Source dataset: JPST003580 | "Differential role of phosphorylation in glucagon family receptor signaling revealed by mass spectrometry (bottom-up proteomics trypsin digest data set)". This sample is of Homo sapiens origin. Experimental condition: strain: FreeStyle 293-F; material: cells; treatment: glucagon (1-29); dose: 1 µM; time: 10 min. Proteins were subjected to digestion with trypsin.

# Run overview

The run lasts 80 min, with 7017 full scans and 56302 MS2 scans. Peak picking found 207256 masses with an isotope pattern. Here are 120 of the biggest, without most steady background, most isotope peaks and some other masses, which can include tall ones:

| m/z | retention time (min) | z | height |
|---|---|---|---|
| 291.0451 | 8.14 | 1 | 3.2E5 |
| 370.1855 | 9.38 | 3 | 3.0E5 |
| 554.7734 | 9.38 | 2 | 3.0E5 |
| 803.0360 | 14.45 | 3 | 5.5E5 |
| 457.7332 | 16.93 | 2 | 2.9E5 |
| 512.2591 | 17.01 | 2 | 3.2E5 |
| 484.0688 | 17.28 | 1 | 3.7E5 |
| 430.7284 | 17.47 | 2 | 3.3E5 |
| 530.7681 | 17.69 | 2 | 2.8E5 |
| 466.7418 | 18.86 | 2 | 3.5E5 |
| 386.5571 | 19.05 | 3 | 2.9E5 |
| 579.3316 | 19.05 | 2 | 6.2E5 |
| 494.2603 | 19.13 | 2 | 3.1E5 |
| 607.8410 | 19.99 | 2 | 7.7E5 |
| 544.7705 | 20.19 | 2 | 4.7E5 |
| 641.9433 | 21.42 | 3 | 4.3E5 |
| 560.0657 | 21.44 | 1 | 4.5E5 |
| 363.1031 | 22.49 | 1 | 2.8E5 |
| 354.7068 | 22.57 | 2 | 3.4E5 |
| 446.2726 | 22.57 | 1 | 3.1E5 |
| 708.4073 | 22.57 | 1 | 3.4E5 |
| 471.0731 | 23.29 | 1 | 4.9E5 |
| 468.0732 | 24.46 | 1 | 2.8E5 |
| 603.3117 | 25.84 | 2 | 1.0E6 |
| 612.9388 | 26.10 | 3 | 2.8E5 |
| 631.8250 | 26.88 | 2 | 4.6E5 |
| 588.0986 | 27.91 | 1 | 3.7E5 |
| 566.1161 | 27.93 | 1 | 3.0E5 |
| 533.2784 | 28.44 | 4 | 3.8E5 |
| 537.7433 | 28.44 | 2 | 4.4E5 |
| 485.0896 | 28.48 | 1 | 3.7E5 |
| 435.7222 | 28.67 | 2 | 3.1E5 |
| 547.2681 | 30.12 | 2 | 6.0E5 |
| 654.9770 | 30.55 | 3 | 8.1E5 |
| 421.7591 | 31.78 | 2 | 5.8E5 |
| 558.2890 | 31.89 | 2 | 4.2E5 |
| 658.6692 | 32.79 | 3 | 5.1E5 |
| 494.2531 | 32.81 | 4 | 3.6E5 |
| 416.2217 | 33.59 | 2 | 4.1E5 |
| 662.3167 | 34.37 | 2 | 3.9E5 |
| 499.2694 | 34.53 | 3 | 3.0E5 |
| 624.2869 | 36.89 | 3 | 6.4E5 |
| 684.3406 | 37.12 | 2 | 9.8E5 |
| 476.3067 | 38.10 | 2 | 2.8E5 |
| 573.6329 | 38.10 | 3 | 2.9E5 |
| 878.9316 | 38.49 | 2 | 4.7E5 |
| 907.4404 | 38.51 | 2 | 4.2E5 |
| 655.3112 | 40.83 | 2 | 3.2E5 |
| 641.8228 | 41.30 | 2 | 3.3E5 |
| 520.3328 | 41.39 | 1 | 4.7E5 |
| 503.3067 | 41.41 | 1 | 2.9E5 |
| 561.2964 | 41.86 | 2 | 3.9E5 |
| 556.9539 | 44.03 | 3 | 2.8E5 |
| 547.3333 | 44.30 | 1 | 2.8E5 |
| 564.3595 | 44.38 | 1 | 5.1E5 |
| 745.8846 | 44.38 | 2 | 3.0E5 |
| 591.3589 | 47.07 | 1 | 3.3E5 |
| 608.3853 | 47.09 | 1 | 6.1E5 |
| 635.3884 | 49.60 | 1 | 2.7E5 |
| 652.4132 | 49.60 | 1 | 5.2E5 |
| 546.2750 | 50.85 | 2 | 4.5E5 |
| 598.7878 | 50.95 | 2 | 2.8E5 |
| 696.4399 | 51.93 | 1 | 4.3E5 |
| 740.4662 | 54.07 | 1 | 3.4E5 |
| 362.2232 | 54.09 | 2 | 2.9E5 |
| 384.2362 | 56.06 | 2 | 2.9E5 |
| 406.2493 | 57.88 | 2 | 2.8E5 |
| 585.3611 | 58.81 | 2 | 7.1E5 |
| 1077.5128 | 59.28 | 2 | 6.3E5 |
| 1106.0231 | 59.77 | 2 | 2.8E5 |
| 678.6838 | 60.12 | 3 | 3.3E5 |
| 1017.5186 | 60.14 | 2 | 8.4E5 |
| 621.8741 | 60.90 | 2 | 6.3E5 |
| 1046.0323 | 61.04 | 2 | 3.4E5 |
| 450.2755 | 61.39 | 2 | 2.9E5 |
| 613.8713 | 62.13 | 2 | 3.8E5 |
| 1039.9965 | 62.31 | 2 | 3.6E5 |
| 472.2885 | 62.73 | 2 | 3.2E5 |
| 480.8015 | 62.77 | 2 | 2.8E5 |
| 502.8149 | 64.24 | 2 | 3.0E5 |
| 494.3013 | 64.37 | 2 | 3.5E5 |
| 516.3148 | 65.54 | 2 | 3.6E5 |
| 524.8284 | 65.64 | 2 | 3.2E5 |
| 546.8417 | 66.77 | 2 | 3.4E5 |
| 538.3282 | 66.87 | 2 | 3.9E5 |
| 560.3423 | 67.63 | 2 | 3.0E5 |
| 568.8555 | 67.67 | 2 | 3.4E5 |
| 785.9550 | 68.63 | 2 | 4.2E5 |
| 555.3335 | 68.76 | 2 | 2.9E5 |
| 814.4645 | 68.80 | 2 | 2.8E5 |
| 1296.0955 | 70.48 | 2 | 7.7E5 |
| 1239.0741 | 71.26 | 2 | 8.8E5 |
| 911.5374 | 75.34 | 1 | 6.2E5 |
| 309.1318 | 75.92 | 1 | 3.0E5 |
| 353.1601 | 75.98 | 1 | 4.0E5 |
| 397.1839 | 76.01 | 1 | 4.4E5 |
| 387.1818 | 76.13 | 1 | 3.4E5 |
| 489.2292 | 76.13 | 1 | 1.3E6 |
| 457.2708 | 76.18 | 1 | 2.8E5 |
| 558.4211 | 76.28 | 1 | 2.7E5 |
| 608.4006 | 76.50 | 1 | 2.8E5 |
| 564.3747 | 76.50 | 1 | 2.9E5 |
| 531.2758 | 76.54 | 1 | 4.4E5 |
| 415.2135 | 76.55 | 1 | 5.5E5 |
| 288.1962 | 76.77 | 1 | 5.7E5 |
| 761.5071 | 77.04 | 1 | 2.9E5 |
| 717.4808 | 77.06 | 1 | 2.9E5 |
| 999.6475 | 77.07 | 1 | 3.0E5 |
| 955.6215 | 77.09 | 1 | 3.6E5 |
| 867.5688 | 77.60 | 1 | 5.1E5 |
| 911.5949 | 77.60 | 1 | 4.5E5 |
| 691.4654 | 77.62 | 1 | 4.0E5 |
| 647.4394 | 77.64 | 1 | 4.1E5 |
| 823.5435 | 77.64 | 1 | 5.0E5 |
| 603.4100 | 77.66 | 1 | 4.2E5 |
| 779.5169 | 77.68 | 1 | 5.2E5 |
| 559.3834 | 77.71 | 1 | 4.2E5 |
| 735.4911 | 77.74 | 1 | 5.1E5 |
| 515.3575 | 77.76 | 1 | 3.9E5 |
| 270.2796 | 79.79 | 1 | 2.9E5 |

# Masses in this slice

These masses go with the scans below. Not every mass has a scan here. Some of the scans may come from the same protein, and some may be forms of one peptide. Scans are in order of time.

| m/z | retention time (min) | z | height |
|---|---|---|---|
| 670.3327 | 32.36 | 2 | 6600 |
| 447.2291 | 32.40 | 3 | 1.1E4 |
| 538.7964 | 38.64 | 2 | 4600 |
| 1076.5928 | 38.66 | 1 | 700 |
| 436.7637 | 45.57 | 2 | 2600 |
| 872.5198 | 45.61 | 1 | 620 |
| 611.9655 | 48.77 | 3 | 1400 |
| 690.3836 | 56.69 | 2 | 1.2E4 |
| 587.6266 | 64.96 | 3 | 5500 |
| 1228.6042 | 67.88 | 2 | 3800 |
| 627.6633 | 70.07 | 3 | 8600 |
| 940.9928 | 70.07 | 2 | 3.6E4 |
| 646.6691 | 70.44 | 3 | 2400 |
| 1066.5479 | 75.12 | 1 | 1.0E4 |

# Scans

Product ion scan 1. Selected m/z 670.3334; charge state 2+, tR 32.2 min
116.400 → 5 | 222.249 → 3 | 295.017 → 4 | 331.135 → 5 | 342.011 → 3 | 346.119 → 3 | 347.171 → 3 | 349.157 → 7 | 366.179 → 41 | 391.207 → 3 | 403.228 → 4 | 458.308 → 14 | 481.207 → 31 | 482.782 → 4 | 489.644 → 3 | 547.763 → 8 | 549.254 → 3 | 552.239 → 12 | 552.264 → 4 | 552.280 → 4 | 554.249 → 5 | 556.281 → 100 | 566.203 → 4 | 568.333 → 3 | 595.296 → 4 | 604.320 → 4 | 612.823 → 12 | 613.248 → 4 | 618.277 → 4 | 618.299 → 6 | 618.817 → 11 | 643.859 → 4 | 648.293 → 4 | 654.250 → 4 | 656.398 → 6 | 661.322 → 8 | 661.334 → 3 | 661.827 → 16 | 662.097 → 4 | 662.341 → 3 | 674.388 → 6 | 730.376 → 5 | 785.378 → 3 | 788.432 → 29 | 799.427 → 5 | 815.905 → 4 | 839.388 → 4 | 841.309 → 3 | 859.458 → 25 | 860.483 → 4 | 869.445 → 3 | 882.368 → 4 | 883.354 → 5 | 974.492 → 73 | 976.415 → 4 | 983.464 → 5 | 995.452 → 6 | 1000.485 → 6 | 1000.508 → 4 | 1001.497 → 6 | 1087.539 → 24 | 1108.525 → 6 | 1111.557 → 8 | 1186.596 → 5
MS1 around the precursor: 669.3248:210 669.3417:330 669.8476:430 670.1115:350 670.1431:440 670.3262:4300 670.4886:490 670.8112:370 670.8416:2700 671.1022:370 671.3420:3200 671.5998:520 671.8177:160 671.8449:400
Putative peptide: DLHDANTDLIGR
Reliability: 99%
From: Monocarboxylate transporter 1 (SLC16A1, P53985)
Annotation:
366.179  b3
458.308  y4
481.207  b4
547.763  y10-NH3²⁺
552.239  b5
556.281  y10²⁺
604.320  y11-NH3²⁺
612.823  y11²⁺
661.334  parent-H2O²⁺
661.827  parent-NH3²⁺
674.388  y6
788.432  y7
859.458  y8
882.368  b8
974.492  y9
995.452  b9
1108.525  b10
1111.557  y10

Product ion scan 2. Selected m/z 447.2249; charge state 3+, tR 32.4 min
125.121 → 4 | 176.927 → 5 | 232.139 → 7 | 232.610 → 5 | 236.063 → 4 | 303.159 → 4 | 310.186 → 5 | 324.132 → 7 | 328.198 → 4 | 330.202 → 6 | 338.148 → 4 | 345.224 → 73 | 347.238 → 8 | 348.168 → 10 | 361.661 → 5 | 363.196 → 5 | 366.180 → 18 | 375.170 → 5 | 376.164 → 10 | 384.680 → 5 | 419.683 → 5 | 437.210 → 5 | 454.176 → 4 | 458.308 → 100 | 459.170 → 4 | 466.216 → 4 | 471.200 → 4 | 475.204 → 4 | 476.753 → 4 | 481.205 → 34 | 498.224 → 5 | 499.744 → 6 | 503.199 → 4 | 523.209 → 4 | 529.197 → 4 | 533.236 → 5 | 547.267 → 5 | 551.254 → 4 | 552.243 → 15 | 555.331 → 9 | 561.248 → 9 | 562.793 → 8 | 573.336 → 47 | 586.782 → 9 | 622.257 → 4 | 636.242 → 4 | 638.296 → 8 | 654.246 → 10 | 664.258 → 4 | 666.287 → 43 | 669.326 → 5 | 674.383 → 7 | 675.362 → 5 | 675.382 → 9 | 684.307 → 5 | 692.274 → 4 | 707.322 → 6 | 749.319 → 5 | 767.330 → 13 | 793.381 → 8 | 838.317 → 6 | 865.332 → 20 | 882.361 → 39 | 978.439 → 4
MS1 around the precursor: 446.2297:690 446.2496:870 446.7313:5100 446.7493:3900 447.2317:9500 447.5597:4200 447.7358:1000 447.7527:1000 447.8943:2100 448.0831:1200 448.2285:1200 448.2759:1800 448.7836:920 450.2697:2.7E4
The same neutral mass as scan 1, at another charge and at about the same time. The peaks in common include scan 1's b3, b4, b5, b8, y4 and y6.
Putative peptide: DLHDANTDLIGR
Reliability: 99%
From: Monocarboxylate transporter 1 (SLC16A1, P53985)
Annotation:
232.139  y2
324.132  int. HDA
328.198  y3-NH3
345.224  y3
348.168  b3-H2O
366.180  b3
375.170  b7-H2O²⁺
458.308  y4
481.205  b4
498.224  b9²⁺
547.267  y10-H2O²⁺
552.243  b5
555.331  y5-H2O
573.336  y5
666.287  b6
674.383  y6
749.319  b7-H2O
767.330  b7
865.332  b8-NH3
882.361  b8

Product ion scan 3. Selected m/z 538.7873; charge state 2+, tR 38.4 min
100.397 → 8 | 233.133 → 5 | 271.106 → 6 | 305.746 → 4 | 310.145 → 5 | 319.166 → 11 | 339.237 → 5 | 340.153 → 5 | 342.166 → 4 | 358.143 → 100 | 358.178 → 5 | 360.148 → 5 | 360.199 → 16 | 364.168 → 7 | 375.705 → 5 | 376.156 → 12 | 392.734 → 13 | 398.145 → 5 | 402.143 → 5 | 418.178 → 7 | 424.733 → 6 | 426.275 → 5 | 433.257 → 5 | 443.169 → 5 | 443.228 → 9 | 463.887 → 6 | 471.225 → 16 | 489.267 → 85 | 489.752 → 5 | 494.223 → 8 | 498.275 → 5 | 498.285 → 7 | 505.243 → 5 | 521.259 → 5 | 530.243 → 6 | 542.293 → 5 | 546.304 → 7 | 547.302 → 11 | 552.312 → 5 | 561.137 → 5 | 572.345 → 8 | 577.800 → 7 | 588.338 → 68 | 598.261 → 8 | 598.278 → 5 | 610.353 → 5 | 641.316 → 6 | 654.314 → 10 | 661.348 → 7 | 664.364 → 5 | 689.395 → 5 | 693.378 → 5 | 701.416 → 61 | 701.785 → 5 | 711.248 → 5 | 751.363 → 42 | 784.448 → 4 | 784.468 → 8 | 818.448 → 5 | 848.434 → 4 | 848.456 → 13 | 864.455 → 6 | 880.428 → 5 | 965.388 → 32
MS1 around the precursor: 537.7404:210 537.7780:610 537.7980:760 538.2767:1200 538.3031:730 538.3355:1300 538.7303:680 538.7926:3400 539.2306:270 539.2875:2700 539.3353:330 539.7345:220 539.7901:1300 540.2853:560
Putative peptide: EVM[Oxidation]LVGIGDK
Reliability: 99%
From: ATP synthase F(1) complex subunit gamma, mitochondrial (ATP5F1C, P36542)
Annotation:
319.166  y3
358.143  b3-H2O
360.199  int. VM[Oxidation]L
376.156  b3
392.734  y8-CH4SO²⁺
424.733  y8²⁺
471.225  b4-H2O
489.267  y5
588.338  y6
701.416  y7
848.456  y8

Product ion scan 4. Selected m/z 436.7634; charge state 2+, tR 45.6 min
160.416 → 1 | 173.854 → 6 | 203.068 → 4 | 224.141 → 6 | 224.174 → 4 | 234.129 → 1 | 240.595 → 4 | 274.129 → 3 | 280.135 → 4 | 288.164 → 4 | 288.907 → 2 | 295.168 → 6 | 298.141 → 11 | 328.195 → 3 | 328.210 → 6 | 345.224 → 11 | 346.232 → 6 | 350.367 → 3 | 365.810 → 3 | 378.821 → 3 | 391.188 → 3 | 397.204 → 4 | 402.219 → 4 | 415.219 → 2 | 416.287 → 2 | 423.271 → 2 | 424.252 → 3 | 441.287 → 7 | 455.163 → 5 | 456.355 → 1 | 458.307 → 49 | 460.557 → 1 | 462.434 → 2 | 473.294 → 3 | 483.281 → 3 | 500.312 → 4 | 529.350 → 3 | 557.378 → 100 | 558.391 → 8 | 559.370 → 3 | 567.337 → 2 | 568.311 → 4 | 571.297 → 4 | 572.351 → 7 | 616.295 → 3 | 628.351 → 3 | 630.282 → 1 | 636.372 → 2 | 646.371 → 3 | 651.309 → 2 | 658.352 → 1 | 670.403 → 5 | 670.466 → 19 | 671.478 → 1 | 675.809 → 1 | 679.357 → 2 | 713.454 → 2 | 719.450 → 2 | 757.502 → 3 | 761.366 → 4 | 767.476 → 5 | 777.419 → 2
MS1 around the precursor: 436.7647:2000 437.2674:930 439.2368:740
Putative peptide: DSLVLLGR
Reliability: 99%
From: Probable cytosolic iron-sulfur protein assembly protein CIAO1 (CIAO1, O76071)
Annotation:
203.068  b2
298.141  b3-H2O
328.195  y3-NH3
345.224  y3
397.204  b4-H2O
415.219  b4
441.287  y4-NH3
458.307  y4
557.378  y5
670.466  y6
757.502  y7

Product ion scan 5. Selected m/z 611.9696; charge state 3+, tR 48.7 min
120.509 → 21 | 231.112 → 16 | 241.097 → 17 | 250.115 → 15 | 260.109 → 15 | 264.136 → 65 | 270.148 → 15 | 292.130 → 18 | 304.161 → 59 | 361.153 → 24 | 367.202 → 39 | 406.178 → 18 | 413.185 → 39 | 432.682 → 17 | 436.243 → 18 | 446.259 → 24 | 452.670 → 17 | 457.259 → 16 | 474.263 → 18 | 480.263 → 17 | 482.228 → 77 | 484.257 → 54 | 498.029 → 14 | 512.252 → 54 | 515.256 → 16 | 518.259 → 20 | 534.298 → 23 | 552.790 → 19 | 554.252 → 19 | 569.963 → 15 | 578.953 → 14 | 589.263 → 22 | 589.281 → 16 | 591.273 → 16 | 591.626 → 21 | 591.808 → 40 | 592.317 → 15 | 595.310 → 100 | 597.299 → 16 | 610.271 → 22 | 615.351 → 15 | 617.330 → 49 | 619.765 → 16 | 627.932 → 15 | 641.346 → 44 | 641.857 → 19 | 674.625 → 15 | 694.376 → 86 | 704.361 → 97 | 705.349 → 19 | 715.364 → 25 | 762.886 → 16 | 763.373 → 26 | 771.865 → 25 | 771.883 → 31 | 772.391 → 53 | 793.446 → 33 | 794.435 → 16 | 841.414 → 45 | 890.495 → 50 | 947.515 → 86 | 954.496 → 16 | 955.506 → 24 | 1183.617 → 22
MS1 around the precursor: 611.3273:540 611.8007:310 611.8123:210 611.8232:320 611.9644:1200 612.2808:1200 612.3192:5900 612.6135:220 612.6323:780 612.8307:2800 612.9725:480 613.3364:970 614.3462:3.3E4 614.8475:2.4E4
Putative peptide: [Carbamidomethyl]-AYNM[Oxidation]VDIIHSVVDER
Reliability: 65%
From: Propionyl-CoA carboxylase beta chain, mitochondrial (PCCB, P05166), if the peptide is right
Annotation:
264.136  a2
292.130  b2
304.161  y2
361.153  int. NM[Oxidation]V
406.178  b3
518.259  y4
534.298  y9²⁺
591.808  y10²⁺
617.330  y5
641.346  y11²⁺
704.361  y6
762.886  y13-H2O²⁺
763.373  y13-NH3²⁺
771.883  y13²⁺
772.391  y13²⁺+i
841.414  y7
954.496  y8

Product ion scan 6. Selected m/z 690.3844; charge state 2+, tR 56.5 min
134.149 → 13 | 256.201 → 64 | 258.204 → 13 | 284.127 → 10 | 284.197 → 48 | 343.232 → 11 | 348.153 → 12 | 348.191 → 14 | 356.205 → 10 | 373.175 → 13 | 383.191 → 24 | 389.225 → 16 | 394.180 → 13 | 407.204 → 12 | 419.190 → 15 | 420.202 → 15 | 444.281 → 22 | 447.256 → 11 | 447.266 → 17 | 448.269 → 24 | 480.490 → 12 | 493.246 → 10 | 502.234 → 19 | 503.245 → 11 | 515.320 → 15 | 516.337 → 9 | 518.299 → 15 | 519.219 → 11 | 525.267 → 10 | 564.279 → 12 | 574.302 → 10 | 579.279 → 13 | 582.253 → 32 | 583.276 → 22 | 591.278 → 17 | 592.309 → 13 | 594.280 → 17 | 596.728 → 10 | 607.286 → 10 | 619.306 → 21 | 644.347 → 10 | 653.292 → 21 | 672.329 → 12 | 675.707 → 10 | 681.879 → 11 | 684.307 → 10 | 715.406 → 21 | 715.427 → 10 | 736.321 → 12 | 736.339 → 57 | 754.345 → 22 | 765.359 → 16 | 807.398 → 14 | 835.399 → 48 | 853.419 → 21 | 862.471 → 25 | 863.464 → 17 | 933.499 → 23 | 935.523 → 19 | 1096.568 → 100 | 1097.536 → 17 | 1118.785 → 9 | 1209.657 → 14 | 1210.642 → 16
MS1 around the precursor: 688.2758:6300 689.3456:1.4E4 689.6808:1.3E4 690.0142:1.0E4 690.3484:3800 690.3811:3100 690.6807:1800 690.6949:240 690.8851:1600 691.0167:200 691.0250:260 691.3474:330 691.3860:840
Putative peptide: [Carbamidomethyl]-LLYAFAEATVPK
Reliability: 80%
From: Propionyl-CoA carboxylase beta chain, mitochondrial (PCCB, P05166), if the peptide is right
Annotation:
256.201  a2
284.197  b2
343.232  y3
348.153  int. FAE
348.191  int. LYA
373.175  int. AEAT
419.190  int. AFAE
444.281  y4
447.256  b3
515.320  y5
518.299  b4
681.879  parent-NH3²⁺
715.406  y7
862.471  y8
933.499  y9
1096.568  y10
1209.657  y11

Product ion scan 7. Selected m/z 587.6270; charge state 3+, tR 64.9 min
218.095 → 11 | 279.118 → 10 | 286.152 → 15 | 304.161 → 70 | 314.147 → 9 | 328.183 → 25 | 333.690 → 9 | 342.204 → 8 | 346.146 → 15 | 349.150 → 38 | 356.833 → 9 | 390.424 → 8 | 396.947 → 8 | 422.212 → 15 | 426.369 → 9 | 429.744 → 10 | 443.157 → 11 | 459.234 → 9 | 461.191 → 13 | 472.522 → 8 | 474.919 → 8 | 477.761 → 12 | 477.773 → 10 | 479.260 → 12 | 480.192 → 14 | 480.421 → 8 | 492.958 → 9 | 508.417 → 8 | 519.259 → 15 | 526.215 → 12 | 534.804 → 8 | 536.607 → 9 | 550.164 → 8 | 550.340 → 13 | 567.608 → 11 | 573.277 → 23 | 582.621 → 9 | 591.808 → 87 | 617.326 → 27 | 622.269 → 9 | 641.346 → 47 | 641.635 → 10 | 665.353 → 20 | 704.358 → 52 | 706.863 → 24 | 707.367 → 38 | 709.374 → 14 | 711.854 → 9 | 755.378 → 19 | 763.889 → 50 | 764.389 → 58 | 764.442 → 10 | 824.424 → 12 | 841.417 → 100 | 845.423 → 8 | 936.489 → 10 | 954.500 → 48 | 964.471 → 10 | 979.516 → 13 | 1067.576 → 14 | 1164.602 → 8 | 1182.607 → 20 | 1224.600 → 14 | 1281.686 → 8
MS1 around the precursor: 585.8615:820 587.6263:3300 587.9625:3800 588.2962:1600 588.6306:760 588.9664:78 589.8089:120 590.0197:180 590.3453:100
Putative peptide: AYNMVDIIHSVVDER
Reliability: 99%
From: Propionyl-CoA carboxylase beta chain, mitochondrial (PCCB, P05166)
Annotation:
286.152  y2-H2O
304.161  y2
342.204  int. DII
346.146  int. MVD
349.150  b3
477.761  y8²⁺
479.260  int. DIIH
480.192  b4
591.808  y10²⁺
617.326  y5
641.346  y11²⁺
704.358  y6
706.863  y12²⁺
707.367  y12²⁺+i
755.378  y13-NH3²⁺
763.889  y13²⁺
764.389  y13²⁺+i
841.417  y7
845.423  y14²⁺
936.489  y8-H2O
954.500  y8
1067.576  y9
1164.602  y10-H2O
1182.607  y10
1281.686  y11

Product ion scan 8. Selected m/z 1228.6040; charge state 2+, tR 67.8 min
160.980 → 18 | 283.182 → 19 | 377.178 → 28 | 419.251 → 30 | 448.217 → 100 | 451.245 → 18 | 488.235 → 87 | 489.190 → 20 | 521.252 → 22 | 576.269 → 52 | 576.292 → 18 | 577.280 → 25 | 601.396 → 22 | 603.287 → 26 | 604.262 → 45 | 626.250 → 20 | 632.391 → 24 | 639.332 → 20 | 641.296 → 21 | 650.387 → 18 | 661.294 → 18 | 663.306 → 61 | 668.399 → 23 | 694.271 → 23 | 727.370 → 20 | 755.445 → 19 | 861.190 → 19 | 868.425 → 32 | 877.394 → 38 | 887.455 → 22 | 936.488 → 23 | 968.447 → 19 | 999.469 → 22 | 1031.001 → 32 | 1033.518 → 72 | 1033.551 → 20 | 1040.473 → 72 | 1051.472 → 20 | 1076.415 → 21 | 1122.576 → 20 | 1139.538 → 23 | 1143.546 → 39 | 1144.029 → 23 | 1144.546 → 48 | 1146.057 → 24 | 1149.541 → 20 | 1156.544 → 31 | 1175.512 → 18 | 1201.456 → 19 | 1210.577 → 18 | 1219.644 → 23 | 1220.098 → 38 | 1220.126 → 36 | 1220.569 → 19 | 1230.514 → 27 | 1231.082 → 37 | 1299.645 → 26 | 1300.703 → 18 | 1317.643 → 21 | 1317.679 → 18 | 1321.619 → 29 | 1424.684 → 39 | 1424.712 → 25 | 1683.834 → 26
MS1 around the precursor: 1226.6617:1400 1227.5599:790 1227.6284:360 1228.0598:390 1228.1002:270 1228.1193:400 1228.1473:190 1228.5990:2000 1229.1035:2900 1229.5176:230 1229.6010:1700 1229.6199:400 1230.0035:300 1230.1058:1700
Putative peptide: VASTEN[Deamidated]GIIFGNIVYDVSGAASDR
Reliability: 55%
Also possible: VASTENGIIFGN[Deamidated]IVYDVSGAASDR 30%
From: Coatomer subunit beta (COPB1, P53618)
Annotation (best match):
377.178  y3
448.217  y4
488.235  b5
576.269  y6
663.306  y7
868.425  b9-H2O
877.394  y9
1033.518  b10
1040.473  y10
1139.538  y11
1143.546  y22²⁺
1220.098  parent-NH3²⁺
1299.645  b13-H2O
1317.679  b13
1683.834  y16

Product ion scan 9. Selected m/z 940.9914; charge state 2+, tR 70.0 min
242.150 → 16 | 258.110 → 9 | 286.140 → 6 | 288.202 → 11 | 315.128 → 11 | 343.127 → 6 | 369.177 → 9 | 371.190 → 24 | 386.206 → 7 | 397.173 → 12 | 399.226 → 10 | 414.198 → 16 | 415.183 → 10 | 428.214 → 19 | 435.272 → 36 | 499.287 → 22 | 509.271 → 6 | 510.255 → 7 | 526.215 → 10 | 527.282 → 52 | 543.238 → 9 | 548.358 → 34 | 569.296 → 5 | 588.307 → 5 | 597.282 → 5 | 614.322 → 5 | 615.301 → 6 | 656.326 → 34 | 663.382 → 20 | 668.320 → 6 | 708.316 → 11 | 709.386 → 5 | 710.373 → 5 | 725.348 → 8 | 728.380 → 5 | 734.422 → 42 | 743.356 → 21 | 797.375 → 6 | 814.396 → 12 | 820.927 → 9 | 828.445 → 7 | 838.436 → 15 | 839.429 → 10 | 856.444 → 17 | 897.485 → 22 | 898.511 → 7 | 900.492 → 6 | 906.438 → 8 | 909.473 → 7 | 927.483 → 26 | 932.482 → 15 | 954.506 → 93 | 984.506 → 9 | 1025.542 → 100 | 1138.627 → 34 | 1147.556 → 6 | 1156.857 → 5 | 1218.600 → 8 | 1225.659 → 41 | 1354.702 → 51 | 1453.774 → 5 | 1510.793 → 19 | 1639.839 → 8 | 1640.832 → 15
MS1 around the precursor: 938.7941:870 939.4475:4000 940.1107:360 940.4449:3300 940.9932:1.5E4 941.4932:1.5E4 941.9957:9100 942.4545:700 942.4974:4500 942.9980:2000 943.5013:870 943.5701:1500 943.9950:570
Putative peptide: IQEGVESLAGYADIFLR
Reliability: 99%
From: Propionyl-CoA carboxylase beta chain, mitochondrial (PCCB, P05166)
Annotation:
242.150  b2
258.110  int. QE
286.140  int. EGV
288.202  y2
315.128  int. QEG
371.190  b3
414.198  int. QEGV
415.183  int. EGVE
428.214  b4
435.272  y3
499.287  a5
509.271  b5-H2O
510.255  b5-NH3
527.282  b5
548.358  y4
656.326  b6
663.382  y5
725.348  b7-H2O
734.422  y6
743.356  b7
828.445  a8
838.436  b8-H2O
856.444  b8
897.485  y7
909.473  b9-H2O
927.483  b9
932.482  parent-NH3²⁺
954.506  y8
984.506  b10
1025.542  y9
1138.627  y10
1147.556  b11
1218.600  b12
1225.659  y11
1354.702  y12
1453.774  y13
1510.793  y14
1639.839  y15
1640.832  y15+i

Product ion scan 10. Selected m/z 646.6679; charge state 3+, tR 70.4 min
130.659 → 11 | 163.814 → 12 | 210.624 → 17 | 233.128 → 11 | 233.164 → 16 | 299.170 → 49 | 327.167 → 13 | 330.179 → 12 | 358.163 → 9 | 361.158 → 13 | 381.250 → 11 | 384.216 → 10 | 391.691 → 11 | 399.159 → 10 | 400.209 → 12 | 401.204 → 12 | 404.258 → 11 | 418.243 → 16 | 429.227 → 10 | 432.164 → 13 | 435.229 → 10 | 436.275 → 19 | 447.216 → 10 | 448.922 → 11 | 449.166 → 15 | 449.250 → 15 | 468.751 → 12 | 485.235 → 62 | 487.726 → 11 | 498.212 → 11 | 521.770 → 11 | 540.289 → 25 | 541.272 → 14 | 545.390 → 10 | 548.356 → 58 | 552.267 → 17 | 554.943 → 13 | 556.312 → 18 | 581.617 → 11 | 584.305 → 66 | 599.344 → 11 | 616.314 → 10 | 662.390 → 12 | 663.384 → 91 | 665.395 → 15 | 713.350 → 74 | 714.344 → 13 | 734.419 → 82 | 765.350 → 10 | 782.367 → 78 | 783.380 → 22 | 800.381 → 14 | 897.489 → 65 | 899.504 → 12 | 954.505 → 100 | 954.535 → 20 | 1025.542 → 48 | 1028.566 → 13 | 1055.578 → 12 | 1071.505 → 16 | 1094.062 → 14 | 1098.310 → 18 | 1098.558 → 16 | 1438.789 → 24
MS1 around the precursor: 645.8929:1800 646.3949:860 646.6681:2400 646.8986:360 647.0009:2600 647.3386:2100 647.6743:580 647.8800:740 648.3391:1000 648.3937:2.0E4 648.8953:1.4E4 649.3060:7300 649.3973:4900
Relative to scan 9, this peptide measures about 57.01 Da heavier. The peaks in common include that scan's y4, y5, y6, y7, y8 and y9. Moved by the same mass: that scan's b2 to 299.170, b4 to 485.235, b5 to 584.305, b6 to 713.350, b7 to 800.381.
Putative peptide: [Carbamidomethyl]-IQEGVESLAGYADIFLR
Reliability: 75%
From: Propionyl-CoA carboxylase beta chain, mitochondrial (PCCB, P05166), if the peptide is right
Annotation:
299.170  b2
401.204  int. ESLA
418.243  y3-NH3
449.250  y7²⁺
468.751  y8-H2O²⁺
485.235  b4
548.356  y4
556.312  a5
584.305  b5
663.384  y5
713.350  b6
734.419  y6
782.367  b7-H2O
800.381  b7
897.489  y7
954.505  y8
1025.542  y9

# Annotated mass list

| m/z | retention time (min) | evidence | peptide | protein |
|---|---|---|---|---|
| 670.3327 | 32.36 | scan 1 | DLHDANTDLIGR | SLC16A1 |
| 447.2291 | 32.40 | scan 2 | DLHDANTDLIGR | SLC16A1 |
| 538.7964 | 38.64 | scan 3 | EVM[Oxidation]LVGIGDK | ATP5F1C |
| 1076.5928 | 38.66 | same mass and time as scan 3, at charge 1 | EVM[Oxidation]LVGIGDK | ATP5F1C |
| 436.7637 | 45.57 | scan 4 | DSLVLLGR | CIAO1 |
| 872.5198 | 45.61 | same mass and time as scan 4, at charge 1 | DSLVLLGR | CIAO1 |
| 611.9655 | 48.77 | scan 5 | [Carbamidomethyl]-AYNM[Oxidation]VDIIHSVVDER (uncertain) | PCCB, if the peptide is right |
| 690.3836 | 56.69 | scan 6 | [Carbamidomethyl]-LLYAFAEATVPK (uncertain) | PCCB, if the peptide is right |
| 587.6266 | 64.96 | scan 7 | AYNMVDIIHSVVDER | PCCB |
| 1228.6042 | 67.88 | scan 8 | VASTEN[Deamidated]GIIFGNIVYDVSGAASDR (site uncertain) | COPB1 |
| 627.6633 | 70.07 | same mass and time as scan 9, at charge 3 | IQEGVESLAGYADIFLR | PCCB |
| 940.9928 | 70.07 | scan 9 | IQEGVESLAGYADIFLR | PCCB |
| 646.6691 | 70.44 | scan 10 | [Carbamidomethyl]-IQEGVESLAGYADIFLR (uncertain) | PCCB, if the peptide is right |
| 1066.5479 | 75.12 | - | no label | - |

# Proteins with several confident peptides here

- Scans 7 and 9: 2 peptides of Propionyl-CoA carboxylase beta chain, mitochondrial (PCCB, P05166). These scans cover residues 166-182 and 313-327 of its 539 residues. Scans 5, 6 and 10 may belong here too.